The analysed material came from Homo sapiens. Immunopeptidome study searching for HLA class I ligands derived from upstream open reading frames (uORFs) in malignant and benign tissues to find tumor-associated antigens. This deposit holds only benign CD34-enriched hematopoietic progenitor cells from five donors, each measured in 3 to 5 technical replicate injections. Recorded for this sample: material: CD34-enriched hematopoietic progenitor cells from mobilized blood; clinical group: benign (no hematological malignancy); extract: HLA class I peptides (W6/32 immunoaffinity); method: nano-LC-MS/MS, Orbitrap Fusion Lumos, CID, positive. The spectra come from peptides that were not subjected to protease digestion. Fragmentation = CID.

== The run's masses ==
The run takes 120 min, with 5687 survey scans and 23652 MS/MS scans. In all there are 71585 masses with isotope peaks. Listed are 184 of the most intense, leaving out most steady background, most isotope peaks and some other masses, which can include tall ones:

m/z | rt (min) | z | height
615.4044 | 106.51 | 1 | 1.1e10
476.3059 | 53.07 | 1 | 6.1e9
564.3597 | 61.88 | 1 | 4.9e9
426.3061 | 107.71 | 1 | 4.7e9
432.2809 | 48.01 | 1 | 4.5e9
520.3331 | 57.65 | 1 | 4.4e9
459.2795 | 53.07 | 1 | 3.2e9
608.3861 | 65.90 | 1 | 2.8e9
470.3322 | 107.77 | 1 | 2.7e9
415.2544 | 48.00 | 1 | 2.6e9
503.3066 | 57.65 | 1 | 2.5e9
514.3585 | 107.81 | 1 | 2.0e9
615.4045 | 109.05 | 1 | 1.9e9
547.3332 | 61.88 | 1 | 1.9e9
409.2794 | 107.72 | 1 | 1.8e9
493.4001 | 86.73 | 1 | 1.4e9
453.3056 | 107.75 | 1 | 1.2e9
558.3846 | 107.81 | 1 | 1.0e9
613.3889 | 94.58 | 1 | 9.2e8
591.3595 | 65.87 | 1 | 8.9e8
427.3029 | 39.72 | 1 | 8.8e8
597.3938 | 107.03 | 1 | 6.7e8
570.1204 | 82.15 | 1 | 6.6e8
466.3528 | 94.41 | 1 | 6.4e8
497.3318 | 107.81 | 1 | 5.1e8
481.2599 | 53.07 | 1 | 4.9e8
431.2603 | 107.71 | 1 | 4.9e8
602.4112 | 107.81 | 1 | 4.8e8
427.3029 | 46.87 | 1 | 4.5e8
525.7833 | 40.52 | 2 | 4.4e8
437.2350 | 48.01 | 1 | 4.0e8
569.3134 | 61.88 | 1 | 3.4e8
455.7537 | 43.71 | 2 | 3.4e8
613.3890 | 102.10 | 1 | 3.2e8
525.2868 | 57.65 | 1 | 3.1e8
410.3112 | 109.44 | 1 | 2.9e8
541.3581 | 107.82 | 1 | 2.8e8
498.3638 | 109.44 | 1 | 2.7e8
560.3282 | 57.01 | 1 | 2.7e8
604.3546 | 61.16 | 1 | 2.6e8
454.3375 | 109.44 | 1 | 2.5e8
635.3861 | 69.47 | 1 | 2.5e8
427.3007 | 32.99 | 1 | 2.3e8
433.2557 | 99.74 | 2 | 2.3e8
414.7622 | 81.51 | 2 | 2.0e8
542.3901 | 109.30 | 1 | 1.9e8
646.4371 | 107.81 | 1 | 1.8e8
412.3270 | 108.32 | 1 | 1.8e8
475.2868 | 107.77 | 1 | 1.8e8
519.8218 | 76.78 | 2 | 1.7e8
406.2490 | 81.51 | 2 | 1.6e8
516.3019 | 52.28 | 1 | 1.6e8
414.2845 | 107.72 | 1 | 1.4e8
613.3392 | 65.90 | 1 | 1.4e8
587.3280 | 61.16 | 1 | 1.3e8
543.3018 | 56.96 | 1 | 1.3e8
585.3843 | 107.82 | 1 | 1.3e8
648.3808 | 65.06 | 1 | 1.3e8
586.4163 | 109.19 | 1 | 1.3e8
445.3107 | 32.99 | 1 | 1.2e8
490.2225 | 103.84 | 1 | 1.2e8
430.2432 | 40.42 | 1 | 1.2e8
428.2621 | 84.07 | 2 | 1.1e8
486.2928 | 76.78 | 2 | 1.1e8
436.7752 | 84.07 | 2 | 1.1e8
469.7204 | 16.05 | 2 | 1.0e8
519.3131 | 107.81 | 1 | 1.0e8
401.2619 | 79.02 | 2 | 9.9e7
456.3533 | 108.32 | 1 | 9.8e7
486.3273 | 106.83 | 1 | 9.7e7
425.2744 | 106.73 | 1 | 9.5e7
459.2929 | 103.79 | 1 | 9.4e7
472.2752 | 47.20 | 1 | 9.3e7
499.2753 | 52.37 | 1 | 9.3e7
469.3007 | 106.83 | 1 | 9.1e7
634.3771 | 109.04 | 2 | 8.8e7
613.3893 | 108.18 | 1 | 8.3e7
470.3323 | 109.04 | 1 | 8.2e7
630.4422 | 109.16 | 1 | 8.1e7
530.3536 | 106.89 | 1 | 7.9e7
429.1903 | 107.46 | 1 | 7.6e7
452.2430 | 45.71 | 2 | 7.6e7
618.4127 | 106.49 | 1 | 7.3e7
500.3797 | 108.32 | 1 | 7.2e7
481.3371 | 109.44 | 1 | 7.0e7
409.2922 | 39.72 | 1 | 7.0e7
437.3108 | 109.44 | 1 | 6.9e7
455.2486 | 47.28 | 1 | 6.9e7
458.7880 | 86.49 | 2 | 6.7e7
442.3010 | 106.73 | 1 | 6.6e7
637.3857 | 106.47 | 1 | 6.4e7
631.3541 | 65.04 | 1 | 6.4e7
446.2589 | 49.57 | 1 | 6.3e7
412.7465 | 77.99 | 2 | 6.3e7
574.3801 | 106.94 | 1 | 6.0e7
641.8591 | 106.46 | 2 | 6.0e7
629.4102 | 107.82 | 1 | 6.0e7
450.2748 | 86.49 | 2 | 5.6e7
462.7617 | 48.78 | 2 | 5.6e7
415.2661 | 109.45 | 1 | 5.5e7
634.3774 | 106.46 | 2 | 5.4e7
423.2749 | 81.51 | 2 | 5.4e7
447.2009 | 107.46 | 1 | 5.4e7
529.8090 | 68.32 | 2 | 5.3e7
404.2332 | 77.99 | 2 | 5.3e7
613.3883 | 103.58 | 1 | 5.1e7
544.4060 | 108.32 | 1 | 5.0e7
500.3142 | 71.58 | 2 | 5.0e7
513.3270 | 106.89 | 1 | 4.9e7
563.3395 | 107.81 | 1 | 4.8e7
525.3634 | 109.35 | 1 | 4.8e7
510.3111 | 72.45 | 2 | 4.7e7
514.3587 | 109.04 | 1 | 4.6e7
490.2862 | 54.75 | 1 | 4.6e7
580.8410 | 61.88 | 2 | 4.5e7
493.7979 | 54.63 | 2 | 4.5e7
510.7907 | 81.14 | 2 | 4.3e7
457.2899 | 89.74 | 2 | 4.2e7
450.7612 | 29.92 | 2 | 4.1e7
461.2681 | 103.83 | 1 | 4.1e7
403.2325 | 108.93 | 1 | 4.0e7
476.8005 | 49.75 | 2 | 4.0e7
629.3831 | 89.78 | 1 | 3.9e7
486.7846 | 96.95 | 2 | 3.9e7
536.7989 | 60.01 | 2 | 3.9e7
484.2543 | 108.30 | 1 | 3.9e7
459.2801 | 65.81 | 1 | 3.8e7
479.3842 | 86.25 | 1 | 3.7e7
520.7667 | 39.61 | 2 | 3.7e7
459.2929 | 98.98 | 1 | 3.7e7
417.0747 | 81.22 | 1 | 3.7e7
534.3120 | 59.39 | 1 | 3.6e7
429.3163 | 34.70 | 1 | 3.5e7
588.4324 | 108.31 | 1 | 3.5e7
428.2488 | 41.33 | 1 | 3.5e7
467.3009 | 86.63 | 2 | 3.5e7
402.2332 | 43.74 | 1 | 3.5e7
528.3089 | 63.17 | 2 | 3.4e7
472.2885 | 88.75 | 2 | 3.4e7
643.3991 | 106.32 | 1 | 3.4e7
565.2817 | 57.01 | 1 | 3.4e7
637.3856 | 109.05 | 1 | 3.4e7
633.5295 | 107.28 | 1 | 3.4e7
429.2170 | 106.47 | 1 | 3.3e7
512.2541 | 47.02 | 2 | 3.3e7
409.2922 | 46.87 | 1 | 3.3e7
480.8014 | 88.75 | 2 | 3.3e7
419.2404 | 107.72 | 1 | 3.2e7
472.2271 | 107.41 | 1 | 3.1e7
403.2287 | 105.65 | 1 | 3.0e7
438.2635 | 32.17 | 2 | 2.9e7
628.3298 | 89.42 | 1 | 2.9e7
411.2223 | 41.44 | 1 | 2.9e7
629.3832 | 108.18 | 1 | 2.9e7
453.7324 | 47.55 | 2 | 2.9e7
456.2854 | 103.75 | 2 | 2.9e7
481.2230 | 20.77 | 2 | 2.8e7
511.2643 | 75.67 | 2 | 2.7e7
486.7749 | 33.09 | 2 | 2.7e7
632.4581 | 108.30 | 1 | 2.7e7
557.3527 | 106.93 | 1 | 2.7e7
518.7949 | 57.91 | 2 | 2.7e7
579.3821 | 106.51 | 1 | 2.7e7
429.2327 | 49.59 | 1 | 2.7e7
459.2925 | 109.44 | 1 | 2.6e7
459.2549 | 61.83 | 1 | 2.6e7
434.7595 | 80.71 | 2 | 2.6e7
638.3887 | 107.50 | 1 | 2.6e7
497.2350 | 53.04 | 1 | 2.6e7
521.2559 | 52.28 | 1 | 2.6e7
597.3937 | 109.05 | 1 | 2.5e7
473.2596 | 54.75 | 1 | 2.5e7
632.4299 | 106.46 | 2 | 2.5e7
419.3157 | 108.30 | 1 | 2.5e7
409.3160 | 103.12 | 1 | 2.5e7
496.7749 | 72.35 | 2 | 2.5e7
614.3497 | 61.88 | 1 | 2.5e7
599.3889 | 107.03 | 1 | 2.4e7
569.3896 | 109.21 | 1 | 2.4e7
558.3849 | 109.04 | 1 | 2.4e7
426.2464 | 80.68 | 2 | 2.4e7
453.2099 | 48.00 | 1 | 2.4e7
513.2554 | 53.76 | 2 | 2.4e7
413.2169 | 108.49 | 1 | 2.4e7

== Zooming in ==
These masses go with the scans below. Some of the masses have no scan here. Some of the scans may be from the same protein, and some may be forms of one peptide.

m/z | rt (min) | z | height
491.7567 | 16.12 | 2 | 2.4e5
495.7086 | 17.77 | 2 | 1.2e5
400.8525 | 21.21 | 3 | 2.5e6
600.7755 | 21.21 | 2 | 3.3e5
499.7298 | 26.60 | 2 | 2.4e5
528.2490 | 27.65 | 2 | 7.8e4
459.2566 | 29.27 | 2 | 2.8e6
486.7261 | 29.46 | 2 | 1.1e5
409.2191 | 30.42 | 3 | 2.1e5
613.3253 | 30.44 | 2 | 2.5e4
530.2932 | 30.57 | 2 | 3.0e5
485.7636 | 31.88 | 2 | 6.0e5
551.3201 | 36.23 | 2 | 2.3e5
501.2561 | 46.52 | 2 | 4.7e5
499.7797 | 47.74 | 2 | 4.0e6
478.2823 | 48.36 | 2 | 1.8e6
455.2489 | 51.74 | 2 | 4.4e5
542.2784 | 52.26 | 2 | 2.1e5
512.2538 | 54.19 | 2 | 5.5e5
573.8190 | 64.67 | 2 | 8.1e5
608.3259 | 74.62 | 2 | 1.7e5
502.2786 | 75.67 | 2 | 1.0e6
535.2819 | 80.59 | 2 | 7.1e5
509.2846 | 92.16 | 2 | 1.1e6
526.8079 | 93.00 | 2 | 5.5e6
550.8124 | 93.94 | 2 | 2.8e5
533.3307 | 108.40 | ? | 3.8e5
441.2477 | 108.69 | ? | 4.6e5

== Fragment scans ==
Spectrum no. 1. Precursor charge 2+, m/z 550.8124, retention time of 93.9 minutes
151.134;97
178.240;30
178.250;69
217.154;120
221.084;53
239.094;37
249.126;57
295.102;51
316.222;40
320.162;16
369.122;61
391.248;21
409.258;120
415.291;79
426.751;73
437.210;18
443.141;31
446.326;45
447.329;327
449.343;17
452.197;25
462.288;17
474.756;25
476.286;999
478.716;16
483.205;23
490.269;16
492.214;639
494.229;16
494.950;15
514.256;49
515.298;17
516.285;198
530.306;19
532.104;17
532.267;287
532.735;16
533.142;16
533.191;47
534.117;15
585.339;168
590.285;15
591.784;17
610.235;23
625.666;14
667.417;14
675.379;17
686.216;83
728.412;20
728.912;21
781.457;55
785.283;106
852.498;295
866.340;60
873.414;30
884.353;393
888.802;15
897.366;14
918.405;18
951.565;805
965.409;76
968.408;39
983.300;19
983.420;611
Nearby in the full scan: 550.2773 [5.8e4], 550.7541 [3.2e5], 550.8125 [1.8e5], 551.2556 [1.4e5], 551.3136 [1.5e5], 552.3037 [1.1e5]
Ion assignments: 249.126 -> y(2), 320.162 -> y(3), 516.285 -> y(5), 585.339 -> b(5), 781.457 -> b(7), 852.498 -> b(8), 951.565 -> b(9), 667.417 -> internal PLFIPV
Peptide: NPLFIPVAVM
Confidence in the match: fairly high

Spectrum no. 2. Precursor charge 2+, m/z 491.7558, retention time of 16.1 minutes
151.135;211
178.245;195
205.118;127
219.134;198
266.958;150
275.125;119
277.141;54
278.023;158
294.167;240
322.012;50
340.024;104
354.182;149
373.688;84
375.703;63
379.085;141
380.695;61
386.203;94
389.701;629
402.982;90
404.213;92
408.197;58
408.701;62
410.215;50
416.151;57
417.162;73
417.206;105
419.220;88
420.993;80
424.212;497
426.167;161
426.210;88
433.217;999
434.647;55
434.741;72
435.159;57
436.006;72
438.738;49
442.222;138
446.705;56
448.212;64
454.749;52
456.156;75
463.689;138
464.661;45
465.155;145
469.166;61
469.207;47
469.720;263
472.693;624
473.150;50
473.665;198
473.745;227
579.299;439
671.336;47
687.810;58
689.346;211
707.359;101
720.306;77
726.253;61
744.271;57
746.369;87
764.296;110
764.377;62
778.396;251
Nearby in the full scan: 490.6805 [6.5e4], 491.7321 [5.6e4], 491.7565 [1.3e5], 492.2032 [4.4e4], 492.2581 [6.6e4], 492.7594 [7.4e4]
Ion assignments: 205.118 -> y(2), 404.213 -> y(4), 689.346 -> y(7), 294.167 -> b(2), 579.299 -> b(5), 707.359 -> b(6), 354.182 -> b(6)++, 778.396 -> b(7), 389.701 -> b(7)++, 433.217 -> b(8)++, 386.203 -> y(4)-H2O, 671.336 -> y(7)-H2O, 277.141 -> b(2)-NH3, 380.695 -> b(7)-H2O++, 424.212 -> b(8)-H2O++
Peptide: HRIGDQASV
Confidence in the match: high

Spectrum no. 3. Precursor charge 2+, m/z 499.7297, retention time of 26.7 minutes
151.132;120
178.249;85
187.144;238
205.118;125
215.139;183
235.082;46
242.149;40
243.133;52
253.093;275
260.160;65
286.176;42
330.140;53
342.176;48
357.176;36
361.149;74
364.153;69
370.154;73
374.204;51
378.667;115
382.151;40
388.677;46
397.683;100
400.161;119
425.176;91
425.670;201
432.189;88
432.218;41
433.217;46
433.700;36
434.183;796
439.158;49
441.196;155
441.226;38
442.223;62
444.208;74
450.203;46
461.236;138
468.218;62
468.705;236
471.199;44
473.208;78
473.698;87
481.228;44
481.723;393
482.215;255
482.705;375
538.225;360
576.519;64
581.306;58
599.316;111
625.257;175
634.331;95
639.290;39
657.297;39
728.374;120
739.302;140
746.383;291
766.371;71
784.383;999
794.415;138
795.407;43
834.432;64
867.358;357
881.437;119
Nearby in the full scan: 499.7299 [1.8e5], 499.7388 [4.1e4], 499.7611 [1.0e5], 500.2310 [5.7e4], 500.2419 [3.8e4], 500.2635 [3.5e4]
Ion assignments: 260.160 -> y(2), 374.204 -> y(3), 461.236 -> y(4), 253.093 -> b(2), 439.158 -> b(4), 538.225 -> b(5), 625.257 -> b(6), 739.302 -> b(7), 370.154 -> b(7)++, 867.358 -> b(8), 434.183 -> b(8)++, 242.149 -> y(2)-H2O, 243.133 -> y(2)-NH3, 357.176 -> y(3)-NH3, 444.208 -> y(4)-NH3, 433.700 -> y(8)-NH3++, 235.082 -> b(2)-H2O, 361.149 -> b(7)-H2O++, 425.176 -> b(8)-H2O++, 425.670 -> b(8)-NH3++, 330.140 -> internal SNQ
Peptide: DHADVSNQL
Confidence in the match: high
Looks chimeric with: DHFASVHSV (2+, m/z 499.74): 205.118 -> y(2), 342.176 -> y(3), 400.161 -> b(3), 471.199 -> b(4), 599.316 -> y(6), 657.297 -> b(6), 746.383 -> y(7)

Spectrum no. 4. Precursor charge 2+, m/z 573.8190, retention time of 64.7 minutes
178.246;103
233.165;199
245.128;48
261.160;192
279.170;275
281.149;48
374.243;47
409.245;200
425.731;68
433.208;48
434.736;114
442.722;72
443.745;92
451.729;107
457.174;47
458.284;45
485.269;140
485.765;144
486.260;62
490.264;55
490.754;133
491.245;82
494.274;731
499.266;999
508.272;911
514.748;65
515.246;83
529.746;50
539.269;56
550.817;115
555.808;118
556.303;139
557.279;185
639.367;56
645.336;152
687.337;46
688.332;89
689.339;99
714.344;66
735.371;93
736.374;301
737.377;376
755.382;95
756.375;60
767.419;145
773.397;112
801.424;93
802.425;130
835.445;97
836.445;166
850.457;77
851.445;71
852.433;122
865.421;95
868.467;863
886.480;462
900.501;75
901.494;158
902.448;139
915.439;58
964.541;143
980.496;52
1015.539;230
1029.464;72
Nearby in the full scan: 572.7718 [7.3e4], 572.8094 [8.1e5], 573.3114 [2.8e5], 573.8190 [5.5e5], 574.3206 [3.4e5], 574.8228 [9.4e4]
Ion assignments: 279.170 -> y(2), 508.272 -> y(4), 645.336 -> y(5), 773.397 -> y(6), 886.480 -> y(7), 443.745 -> y(7)++, 261.160 -> b(2), 374.243 -> b(3), 639.367 -> b(5), 767.419 -> b(6), 868.467 -> b(7), 434.736 -> b(7)++, 1015.539 -> b(8), 490.264 -> y(4)-H2O, 491.245 -> y(4)-NH3, 755.382 -> y(6)-H2O, 756.375 -> y(6)-NH3, 485.269 -> b(4)-NH3, 850.457 -> b(7)-H2O, 851.445 -> b(7)-NH3, 425.731 -> b(7)-H2O++, 499.266 -> b(8)-H2O++, 233.165 -> a(2)
Peptide: FLLQHQTFL
Confidence in the match: high

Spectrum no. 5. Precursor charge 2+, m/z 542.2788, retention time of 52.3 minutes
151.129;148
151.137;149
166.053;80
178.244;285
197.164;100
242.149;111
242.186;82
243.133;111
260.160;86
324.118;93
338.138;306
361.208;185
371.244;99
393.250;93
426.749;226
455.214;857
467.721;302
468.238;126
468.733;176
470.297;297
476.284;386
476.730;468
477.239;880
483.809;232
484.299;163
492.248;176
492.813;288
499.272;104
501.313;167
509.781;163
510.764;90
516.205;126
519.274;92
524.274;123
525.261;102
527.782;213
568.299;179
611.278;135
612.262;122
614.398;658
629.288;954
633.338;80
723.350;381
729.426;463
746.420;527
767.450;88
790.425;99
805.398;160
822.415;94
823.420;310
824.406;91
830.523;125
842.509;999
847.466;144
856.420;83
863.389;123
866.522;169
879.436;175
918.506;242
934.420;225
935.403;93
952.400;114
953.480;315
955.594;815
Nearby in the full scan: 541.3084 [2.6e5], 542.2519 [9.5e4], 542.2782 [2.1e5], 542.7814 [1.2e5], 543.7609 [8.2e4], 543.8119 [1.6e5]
Ion assignments: 166.053 -> y(1), 338.138 -> y(3), 633.338 -> b(5), 746.420 -> b(6), 847.466 -> b(7), 918.506 -> b(8)
Peptide: FRTDLITAM[Oxidation]
Confidence in the match: fairly high

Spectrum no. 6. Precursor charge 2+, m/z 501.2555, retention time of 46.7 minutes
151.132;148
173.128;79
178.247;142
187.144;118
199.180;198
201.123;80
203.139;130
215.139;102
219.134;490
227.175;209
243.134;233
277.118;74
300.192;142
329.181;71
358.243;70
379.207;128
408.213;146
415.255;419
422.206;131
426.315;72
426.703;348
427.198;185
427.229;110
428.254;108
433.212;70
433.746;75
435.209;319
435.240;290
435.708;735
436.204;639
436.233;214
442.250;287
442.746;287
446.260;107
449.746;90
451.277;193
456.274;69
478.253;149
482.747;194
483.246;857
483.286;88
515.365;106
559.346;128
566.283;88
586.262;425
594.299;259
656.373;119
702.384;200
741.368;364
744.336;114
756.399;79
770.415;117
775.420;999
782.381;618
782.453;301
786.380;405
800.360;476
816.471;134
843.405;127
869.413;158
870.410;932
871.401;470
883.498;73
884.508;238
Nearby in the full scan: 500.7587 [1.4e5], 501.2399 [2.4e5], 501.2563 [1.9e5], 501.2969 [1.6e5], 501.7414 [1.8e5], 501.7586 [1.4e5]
Ion assignments: 408.213 -> y(3), 566.283 -> y(5), 436.233 -> b(4), 594.299 -> b(6), 741.368 -> b(7), 870.410 -> b(8), 435.708 -> b(8)++, 243.134 -> y(2)-H2O, 426.703 -> b(8)-H2O++, 427.198 -> b(8)-NH3++, 379.207 -> internal HIQ
Peptide: GHIQGTFEL
Confidence in the match: high

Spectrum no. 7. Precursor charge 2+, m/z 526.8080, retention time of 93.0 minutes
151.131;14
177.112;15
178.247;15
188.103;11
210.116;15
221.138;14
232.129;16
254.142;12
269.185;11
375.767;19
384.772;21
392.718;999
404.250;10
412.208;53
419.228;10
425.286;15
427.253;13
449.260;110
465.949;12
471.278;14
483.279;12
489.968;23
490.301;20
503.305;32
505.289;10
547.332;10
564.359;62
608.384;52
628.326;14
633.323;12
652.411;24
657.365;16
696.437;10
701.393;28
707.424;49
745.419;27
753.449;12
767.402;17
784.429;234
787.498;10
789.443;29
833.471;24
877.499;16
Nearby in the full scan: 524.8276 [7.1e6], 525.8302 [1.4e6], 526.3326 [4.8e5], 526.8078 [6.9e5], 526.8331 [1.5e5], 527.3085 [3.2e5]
Ion assignments: none made
Peptide: unassigned

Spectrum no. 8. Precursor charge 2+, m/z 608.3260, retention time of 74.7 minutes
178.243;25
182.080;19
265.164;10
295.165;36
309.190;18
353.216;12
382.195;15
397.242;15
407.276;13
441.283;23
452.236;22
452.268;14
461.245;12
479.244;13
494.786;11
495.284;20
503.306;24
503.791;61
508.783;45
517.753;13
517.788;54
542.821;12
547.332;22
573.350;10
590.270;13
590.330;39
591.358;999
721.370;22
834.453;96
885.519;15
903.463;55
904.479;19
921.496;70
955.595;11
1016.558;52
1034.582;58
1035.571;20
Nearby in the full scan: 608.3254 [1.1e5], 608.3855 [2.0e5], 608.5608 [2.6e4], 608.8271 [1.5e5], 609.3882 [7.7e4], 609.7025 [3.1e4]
Ion assignments: 182.080 -> y(1), 295.165 -> y(2), 382.195 -> y(3), 495.284 -> y(4), 479.244 -> b(4), 721.370 -> b(6), 834.453 -> b(7), 921.496 -> b(8), 461.245 -> b(8)++, 1034.582 -> b(9), 517.788 -> b(9)++, 590.270 -> b(5)-H2O, 903.463 -> b(8)-H2O, 452.236 -> b(8)-H2O++, 1016.558 -> b(9)-H2O, 508.783 -> b(9)-H2O++, 590.330 -> internal PIHEL
Peptide: MPIHELLSLY
Confidence in the match: high

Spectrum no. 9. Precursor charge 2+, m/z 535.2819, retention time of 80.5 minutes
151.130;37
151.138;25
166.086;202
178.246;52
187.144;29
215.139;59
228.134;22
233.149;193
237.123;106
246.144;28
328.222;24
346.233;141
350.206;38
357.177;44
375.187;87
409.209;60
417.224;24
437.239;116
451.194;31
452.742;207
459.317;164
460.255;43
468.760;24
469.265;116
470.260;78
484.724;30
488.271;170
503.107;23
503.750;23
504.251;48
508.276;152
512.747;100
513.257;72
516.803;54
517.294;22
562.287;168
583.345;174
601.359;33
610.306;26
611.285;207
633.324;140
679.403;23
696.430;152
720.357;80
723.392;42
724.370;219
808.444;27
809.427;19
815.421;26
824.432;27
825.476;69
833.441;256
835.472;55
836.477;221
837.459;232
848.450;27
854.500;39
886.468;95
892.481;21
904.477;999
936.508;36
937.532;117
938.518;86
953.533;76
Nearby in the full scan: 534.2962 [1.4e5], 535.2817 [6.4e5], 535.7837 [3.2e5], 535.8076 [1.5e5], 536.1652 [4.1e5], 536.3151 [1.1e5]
Ion assignments: 166.086 -> y(1), 237.123 -> y(2), 350.206 -> y(3), 437.239 -> y(4), 508.276 -> y(5), 562.287 -> b(5), 633.324 -> b(6), 720.357 -> b(7), 833.441 -> b(8), 904.477 -> b(9), 886.468 -> b(9)-H2O
Peptide: YPTSIASLAF
Confidence in the match: high
Looks chimeric with: LLNEILEQV (2+, m/z 535.81): 246.144 -> y(2), 375.187 -> y(3), 470.260 -> b(4), 488.271 -> y(4), 583.345 -> b(5), 601.359 -> y(5), 696.430 -> b(6), 825.476 -> b(7), 953.533 -> b(8)

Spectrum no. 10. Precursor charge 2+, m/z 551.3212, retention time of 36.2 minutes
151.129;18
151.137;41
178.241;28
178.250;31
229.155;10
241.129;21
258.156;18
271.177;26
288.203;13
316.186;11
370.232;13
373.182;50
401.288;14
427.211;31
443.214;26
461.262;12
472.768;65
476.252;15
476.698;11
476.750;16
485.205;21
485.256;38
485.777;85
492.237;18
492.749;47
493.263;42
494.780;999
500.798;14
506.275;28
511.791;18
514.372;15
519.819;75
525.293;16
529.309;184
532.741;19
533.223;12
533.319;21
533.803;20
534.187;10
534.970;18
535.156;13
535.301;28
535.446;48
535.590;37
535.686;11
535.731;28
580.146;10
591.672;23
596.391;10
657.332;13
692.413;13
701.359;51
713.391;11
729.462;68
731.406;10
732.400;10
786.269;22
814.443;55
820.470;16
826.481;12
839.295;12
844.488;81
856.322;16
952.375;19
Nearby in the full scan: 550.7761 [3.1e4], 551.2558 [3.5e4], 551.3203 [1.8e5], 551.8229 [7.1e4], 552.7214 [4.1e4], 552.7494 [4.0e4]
Ion assignments: 288.203 -> y(2), 401.288 -> y(3), 514.372 -> y(4), 729.462 -> y(6), 844.488 -> y(7), 500.798 -> y(8)++, 258.156 -> b(2), 373.182 -> b(3), 701.359 -> b(6), 814.443 -> b(7), 485.777 -> b(8)++, 271.177 -> y(2)-NH3, 826.481 -> y(7)-H2O, 241.129 -> b(2)-NH3
Peptide: TRDNTLIRI
Confidence in the match: high

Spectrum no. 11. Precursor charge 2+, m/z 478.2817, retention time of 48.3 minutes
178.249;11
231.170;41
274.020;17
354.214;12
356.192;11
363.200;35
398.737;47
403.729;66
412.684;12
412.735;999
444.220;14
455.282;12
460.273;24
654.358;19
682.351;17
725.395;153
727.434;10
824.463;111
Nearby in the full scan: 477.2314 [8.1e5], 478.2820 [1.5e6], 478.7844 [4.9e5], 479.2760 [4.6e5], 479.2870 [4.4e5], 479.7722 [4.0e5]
Ion assignments: 231.170 -> y(2), 444.220 -> b(4), 654.358 -> b(6), 725.395 -> b(7), 363.200 -> b(7)++, 824.463 -> b(8), 412.735 -> b(8)++, 403.729 -> b(8)-H2O++
Peptide: TRDAPLAVL
Confidence in the match: high

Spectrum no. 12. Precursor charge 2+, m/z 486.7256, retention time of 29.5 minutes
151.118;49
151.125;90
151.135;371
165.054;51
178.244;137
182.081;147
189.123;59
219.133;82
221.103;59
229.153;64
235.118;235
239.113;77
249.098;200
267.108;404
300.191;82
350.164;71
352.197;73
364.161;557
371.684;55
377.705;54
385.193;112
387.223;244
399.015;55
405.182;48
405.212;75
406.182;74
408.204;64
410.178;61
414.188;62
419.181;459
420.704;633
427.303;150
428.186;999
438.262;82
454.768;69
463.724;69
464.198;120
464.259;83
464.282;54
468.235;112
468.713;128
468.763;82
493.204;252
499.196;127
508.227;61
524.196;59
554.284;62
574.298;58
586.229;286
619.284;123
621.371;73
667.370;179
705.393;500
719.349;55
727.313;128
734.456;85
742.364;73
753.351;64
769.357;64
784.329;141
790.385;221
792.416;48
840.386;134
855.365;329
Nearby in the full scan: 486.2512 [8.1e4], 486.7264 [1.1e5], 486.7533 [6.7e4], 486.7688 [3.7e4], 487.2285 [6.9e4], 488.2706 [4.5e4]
Ion assignments: 189.123 -> y(2), 387.223 -> y(4), 499.196 -> b(4), 586.229 -> b(5), 784.329 -> b(7), 855.365 -> b(8), 428.186 -> b(8)++, 619.284 -> b(6)-CH4SO, 419.181 -> b(8)-H2O++
Peptide: DHM[Oxidation]VSPTAV
Confidence in the match: fairly high
Looks chimeric with: HEPEPHIL (2+, m/z 486.25): 267.108 -> b(2), 364.161 -> b(3), 493.204 -> b(4), 705.393 -> y(6), 727.313 -> b(6)

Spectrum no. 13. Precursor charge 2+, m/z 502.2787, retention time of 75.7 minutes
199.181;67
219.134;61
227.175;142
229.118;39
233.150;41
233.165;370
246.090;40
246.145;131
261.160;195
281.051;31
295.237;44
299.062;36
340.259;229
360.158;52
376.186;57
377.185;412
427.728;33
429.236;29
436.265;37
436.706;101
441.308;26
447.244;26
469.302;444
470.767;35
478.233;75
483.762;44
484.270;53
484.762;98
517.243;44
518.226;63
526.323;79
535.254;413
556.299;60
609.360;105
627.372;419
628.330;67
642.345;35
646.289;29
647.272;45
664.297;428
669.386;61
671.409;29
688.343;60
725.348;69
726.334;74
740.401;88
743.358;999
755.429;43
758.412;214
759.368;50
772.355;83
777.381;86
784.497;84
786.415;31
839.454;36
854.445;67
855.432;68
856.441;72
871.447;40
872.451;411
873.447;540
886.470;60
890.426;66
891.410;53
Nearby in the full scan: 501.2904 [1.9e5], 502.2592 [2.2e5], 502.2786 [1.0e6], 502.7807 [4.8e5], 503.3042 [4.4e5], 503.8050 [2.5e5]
Ion assignments: 246.145 -> y(2), 377.185 -> y(3), 478.233 -> y(4), 535.254 -> y(5), 664.297 -> y(6), 777.381 -> y(7), 227.175 -> b(2), 340.259 -> b(3), 469.302 -> b(4), 526.323 -> b(5), 627.372 -> b(6), 758.412 -> b(7), 872.451 -> b(8), 229.118 -> y(2)-NH3, 360.158 -> y(3)-NH3, 517.243 -> y(5)-H2O, 518.226 -> y(5)-NH3, 646.289 -> y(6)-H2O, 647.272 -> y(6)-NH3, 759.368 -> y(7)-H2O, 609.360 -> b(6)-H2O, 740.401 -> b(7)-H2O, 854.445 -> b(8)-H2O, 855.432 -> b(8)-NH3, 199.181 -> a(2), 441.308 -> a(4), 246.090 -> internal MN, 856.441 -> b(8)-NH3 isotope
Peptide: ILLEGTMNL
Confidence in the match: high

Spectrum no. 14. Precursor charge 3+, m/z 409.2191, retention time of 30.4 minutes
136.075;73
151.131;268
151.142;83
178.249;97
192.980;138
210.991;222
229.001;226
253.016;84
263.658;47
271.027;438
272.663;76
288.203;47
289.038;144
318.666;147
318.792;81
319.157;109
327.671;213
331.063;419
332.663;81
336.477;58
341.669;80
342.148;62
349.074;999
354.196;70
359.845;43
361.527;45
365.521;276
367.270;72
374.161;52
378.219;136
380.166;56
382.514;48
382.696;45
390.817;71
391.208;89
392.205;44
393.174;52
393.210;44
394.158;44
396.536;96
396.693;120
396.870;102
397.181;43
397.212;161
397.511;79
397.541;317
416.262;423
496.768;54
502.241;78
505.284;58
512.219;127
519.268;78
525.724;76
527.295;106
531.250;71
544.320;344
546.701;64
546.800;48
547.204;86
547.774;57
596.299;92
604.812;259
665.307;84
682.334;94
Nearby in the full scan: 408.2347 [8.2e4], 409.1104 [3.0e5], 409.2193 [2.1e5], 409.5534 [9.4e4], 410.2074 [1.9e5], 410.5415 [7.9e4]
Ion assignments: 288.203 -> y(2), 416.262 -> y(3), 544.320 -> y(4), 272.663 -> y(4)++, 354.196 -> y(5)++, 519.268 -> b(4), 682.334 -> b(5), 341.669 -> b(5)++, 547.774 -> b(8)++, 527.295 -> y(4)-NH3, 502.241 -> b(4)-NH3, 665.307 -> b(5)-NH3, 332.663 -> b(5)-H2O++, 396.693 -> b(6)-H2O++, 397.181 -> b(6)-NH3++, 391.208 -> internal RFS, 136.075 -> imm Y
Peptide: QRFSYQQRL
Confidence in the match: high

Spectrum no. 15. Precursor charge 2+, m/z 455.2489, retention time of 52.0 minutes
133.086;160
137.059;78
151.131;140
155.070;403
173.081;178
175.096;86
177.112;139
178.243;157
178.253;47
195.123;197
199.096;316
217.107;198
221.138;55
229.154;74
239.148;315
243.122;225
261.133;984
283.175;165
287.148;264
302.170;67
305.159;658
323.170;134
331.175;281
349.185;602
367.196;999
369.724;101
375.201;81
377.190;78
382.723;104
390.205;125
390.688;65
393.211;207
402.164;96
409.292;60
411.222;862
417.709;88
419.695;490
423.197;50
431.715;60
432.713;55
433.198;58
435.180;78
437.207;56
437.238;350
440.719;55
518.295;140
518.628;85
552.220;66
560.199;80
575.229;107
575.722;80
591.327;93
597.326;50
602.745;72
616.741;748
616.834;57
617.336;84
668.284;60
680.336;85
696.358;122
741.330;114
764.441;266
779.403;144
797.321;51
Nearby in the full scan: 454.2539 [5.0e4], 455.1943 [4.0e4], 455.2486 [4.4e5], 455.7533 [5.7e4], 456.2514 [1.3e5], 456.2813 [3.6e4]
Ion assignments: none made
Peptide: no reliable match

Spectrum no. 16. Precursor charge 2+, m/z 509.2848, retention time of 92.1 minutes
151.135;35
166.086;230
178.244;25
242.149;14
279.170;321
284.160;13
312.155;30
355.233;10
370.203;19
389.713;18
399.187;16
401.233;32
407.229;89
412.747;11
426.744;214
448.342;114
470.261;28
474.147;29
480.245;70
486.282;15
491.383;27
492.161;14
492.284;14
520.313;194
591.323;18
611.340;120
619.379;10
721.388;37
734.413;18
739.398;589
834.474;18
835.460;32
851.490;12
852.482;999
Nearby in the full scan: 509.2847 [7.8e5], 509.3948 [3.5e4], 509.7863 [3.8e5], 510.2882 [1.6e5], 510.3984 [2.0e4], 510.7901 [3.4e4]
Ion assignments: 166.086 -> y(1), 279.170 -> y(2), 407.229 -> y(3), 520.313 -> y(4), 619.379 -> y(5), 734.413 -> y(6), 284.160 -> b(3), 399.187 -> b(4), 611.340 -> b(6), 739.398 -> b(7), 852.482 -> b(8), 480.245 -> b(5)-H2O, 721.388 -> b(7)-H2O, 834.474 -> b(8)-H2O, 835.460 -> b(8)-NH3, 242.149 -> internal LQ, 312.155 -> internal PVD, 355.233 -> internal LQI
Peptide: SPVDVLQIF
Confidence in the match: high

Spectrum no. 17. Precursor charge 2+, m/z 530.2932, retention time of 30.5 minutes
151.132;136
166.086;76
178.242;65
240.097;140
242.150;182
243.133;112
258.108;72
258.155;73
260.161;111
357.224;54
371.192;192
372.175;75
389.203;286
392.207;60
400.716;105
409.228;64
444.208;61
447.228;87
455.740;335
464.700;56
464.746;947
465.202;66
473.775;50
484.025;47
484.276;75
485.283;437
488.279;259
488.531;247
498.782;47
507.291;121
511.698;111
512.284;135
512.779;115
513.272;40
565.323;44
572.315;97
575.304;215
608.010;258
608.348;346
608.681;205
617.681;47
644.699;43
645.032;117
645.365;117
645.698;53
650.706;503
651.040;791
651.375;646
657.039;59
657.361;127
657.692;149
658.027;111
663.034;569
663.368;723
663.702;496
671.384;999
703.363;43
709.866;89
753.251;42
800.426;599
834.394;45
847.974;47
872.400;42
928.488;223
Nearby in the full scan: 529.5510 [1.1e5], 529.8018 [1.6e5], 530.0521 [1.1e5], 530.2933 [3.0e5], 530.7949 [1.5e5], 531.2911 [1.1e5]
Ion assignments: 260.161 -> y(2), 389.203 -> y(3), 575.304 -> y(5), 703.363 -> y(6), 258.155 -> b(2), 357.224 -> b(3), 485.283 -> b(4), 572.315 -> b(5), 671.384 -> b(6), 800.426 -> b(7), 400.716 -> b(7)++, 928.488 -> b(8), 464.746 -> b(8)++, 242.150 -> y(2)-H2O, 243.133 -> y(2)-NH3, 371.192 -> y(3)-H2O, 372.175 -> y(3)-NH3, 392.207 -> b(7)-NH3++, 455.740 -> b(8)-H2O++, 240.097 -> internal EQ-H2O, 258.108 -> internal EQ, 444.208 -> internal QSVE
Peptide: TRVQSVEQI
Confidence in the match: high

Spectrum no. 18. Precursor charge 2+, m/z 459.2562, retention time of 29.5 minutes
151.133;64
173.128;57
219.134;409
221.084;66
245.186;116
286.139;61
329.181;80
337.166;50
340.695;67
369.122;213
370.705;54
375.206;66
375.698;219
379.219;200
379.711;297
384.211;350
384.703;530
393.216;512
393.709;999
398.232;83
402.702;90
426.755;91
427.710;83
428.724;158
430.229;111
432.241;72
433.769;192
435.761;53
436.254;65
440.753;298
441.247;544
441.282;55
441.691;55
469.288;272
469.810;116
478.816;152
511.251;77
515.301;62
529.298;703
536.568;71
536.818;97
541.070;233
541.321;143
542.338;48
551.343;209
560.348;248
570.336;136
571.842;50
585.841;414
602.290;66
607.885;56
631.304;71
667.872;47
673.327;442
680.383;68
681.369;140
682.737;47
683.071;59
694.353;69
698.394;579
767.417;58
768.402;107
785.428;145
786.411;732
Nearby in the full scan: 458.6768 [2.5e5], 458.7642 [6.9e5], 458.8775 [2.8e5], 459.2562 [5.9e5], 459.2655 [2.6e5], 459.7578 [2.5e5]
Ion assignments: 245.186 -> y(2), 602.290 -> b(6), 673.327 -> b(7), 337.166 -> b(7)++, 786.411 -> b(8), 393.709 -> b(8)++, 768.402 -> b(8)-H2O, 384.703 -> b(8)-H2O++, 329.181 -> internal GSAL
Peptide: TREAGSALL
Confidence in the match: low
Alternative assignments: RTTNEAIL, very low
Looks chimeric with: QRAITGASL (2+, m/z 458.76): 219.134 -> y(2), 469.288 -> b(4), 570.336 -> b(5), 698.394 -> b(7), 785.428 -> b(8)

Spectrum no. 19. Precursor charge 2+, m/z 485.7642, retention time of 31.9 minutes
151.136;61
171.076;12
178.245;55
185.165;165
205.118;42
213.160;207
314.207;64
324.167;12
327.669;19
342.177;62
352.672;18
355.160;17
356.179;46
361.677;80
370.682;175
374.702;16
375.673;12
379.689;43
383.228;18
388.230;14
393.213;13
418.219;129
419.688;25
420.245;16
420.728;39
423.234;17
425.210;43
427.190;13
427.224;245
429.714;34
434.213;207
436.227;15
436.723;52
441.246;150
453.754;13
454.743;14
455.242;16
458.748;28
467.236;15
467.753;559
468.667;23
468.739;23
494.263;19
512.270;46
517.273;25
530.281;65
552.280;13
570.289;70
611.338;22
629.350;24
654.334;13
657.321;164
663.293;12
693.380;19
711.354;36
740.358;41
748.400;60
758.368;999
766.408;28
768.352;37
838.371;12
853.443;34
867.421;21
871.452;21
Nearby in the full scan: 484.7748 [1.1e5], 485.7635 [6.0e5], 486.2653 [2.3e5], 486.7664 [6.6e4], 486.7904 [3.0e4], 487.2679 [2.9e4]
Ion assignments: 205.118 -> y(2), 342.177 -> y(3), 441.246 -> y(4), 570.289 -> y(5), 657.321 -> y(6), 758.368 -> y(7), 379.689 -> y(7)++, 871.452 -> y(8), 436.227 -> y(8)++, 213.160 -> b(2), 314.207 -> b(3), 530.281 -> b(5), 629.350 -> b(6), 766.408 -> b(7), 853.443 -> b(8), 427.224 -> b(8)++, 324.167 -> y(3)-H2O, 423.234 -> y(4)-H2O, 552.280 -> y(5)-H2O, 740.358 -> y(7)-H2O, 370.682 -> y(7)-H2O++, 383.228 -> b(4)-H2O, 512.270 -> b(5)-H2O, 611.338 -> b(6)-H2O, 748.400 -> b(7)-H2O, 374.702 -> b(7)-H2O++, 418.219 -> b(8)-H2O++, 185.165 -> a(2)
Peptide: VLTSEVHSV
Confidence in the match: high

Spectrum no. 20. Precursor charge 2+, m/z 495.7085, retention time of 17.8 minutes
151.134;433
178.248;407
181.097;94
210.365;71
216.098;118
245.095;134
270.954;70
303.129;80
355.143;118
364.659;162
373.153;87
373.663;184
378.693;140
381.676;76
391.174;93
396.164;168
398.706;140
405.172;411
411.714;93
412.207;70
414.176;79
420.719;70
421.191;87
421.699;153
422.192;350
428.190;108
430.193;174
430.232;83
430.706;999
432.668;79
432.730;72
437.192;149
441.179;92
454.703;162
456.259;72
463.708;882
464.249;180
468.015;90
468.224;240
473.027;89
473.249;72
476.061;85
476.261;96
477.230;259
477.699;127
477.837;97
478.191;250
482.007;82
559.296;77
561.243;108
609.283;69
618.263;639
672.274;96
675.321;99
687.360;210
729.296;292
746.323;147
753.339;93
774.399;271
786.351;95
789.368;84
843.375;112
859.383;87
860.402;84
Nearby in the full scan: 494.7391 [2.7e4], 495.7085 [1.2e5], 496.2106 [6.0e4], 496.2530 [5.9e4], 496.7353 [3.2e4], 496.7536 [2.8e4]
Ion assignments: 561.243 -> y(5), 618.263 -> y(6), 746.323 -> y(7), 373.663 -> y(7)++, 843.375 -> y(8), 422.192 -> y(8)++, 245.095 -> b(2), 373.153 -> b(3), 672.274 -> b(7), 405.172 -> b(8)++, 729.296 -> y(7)-NH3, 181.097 -> b(2)-CH4SO, 355.143 -> b(3)-H2O, 396.164 -> b(8)-H2O++, 463.708 -> p-CH4SO++
Peptide: M[Oxidation]PQGGGQHY
Confidence in the match: high

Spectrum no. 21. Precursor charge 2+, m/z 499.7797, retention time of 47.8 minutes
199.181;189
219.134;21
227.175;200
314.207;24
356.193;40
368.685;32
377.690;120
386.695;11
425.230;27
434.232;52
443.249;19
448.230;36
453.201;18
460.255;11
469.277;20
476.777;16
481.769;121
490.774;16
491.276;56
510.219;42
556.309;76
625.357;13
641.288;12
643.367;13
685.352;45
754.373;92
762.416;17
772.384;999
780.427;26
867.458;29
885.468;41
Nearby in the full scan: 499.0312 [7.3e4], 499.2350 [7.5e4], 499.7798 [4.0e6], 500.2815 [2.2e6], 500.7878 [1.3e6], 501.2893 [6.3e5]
Ion assignments: 219.134 -> y(2), 356.193 -> y(3), 469.277 -> y(4), 556.309 -> y(5), 685.352 -> y(6), 772.384 -> y(7), 386.695 -> y(7)++, 885.468 -> y(8), 227.175 -> b(2), 314.207 -> b(3), 443.249 -> b(4), 643.367 -> b(6), 780.427 -> b(7), 867.458 -> b(8), 434.232 -> b(8)++, 754.373 -> y(7)-H2O, 377.690 -> y(7)-H2O++, 625.357 -> b(6)-H2O, 762.416 -> b(7)-H2O, 425.230 -> b(8)-H2O++, 199.181 -> a(2), 490.774 -> p-H2O++
Peptide: ILSESLHSL
Confidence in the match: high

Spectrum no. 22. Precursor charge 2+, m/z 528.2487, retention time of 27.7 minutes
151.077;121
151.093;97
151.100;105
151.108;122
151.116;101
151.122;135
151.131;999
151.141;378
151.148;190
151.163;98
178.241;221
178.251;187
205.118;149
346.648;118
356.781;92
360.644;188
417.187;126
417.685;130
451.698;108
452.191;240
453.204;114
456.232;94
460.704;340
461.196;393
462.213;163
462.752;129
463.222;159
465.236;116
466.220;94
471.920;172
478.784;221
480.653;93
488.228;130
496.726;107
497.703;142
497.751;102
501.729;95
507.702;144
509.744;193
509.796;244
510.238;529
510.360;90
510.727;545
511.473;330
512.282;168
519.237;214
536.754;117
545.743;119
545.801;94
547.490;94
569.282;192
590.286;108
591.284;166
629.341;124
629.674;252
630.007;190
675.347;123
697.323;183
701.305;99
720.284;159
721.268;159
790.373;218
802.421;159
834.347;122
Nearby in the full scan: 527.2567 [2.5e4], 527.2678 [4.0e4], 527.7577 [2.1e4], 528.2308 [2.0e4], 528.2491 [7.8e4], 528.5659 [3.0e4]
Ion assignments: 205.118 -> y(2), 512.282 -> y(5), 675.347 -> y(6), 790.373 -> y(7), 720.284 -> b(6)-H2O, 721.268 -> b(6)-NH3, 360.644 -> b(6)-H2O++, 834.347 -> b(7)-NH3, 417.187 -> b(7)-H2O++, 417.685 -> b(7)-NH3++, 460.704 -> b(8)-H2O++, 461.196 -> b(8)-NH3++, 519.237 -> p-H2O++
Peptide: QHDYGHLSV
Confidence in the match: high

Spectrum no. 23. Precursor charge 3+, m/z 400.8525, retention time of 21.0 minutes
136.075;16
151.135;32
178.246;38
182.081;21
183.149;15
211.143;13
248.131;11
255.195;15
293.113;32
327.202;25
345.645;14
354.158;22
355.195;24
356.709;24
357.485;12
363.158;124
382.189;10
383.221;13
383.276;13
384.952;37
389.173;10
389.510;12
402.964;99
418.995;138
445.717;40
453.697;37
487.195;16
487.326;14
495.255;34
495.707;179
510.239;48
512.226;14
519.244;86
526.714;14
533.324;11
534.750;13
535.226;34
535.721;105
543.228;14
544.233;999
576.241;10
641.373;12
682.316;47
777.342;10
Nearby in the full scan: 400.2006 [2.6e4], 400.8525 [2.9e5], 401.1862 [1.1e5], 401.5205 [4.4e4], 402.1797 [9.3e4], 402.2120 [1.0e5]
Ion assignments: 182.081 -> y(1), 576.241 -> y(4), 495.707 -> y(7)++, 544.233 -> y(8)++, 363.158 -> y(8)+++, 211.143 -> b(2), 445.717 -> b(7)++, 510.239 -> b(8)++, 293.113 -> y(2)-H2O, 487.195 -> y(7)-NH3++, 535.226 -> y(8)-H2O++, 535.721 -> y(8)-NH3++, 183.149 -> a(2), 512.226 -> internal PYNH, 543.228 -> internal YNHQ, 777.342 -> internal PYNHQH, 136.075 -> imm Y
Peptide: LPYNHQHEY
Confidence in the match: high

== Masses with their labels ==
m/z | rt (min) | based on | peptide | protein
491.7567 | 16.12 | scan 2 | HRIGDQASV | SYNE1
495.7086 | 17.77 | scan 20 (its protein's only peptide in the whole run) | M[Oxidation]PQGGGQHY | SS18 (rests on one peptide)
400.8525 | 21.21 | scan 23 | LPYNHQHEY | FADS2
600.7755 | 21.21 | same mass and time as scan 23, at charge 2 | LPYNHQHEY | FADS2
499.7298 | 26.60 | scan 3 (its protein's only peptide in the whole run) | DHADVSNQL | ATP6V1B2 (rests on one peptide)
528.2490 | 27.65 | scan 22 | QHDYGHLSV | FADS2
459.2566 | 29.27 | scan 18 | TREAGSALL (uncertain) | CCNA2, if the peptide is right
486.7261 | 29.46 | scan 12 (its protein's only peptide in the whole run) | DHM[Oxidation]VSPTAV | STX10 (rests on one peptide)
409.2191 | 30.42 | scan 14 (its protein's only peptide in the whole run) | QRFSYQQRL | CENPS (rests on one peptide)
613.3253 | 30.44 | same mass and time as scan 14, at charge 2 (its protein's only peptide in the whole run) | QRFSYQQRL | CENPS (rests on one peptide)
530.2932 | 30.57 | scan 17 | TRVQSVEQI | CTBP1 (or a close relative)
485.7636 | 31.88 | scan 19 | VLTSEVHSV | INTS13
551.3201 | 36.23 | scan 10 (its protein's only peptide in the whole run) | TRDNTLIRI | ANXA6 (rests on one peptide)
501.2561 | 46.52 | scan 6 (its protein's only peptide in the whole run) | GHIQGTFEL | PTPRE (rests on one peptide)
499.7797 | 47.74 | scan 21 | ILSESLHSL | TTI1
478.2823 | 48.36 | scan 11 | TRDAPLAVL | TTI1
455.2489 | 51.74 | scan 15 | unknown | -
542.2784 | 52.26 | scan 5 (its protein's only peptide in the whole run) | FRTDLITAM[Oxidation] | JADE1 (or a close relative) (rests on one peptide)
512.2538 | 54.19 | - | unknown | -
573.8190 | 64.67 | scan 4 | FLLQHQTFL | SYNE1
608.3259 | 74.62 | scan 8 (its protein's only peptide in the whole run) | MPIHELLSLY | MIER1 (rests on one peptide)
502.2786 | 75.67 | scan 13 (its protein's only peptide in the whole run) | ILLEGTMNL | MED24 (rests on one peptide)
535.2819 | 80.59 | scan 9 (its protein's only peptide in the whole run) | YPTSIASLAF | BUB3 (rests on one peptide)
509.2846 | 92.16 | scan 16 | SPVDVLQIF | PARP4
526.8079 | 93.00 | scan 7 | unknown | -
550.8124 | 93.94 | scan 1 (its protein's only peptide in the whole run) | NPLFIPVAVM | SELL (rests on one peptide)
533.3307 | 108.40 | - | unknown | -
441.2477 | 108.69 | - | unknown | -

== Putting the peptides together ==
- Scans 2 and 4: 2 peptides of Nesprin-1 (SYNE1, Q8NF91). These scans cover residues 7049-7057 and 7454-7462 of its 8797 residues.
- Scans 11 and 21: 2 peptides of TELO2-interacting protein 1 homolog (TTI1, O43156). These scans cover residues 373-381 and 919-927 of its 1089 residues.
- Scans 22 and 23: 2 peptides of Acyl-CoA 6-desaturase (FADS2, O95864). These scans cover residues 179-187 and 257-265 of its 444 residues.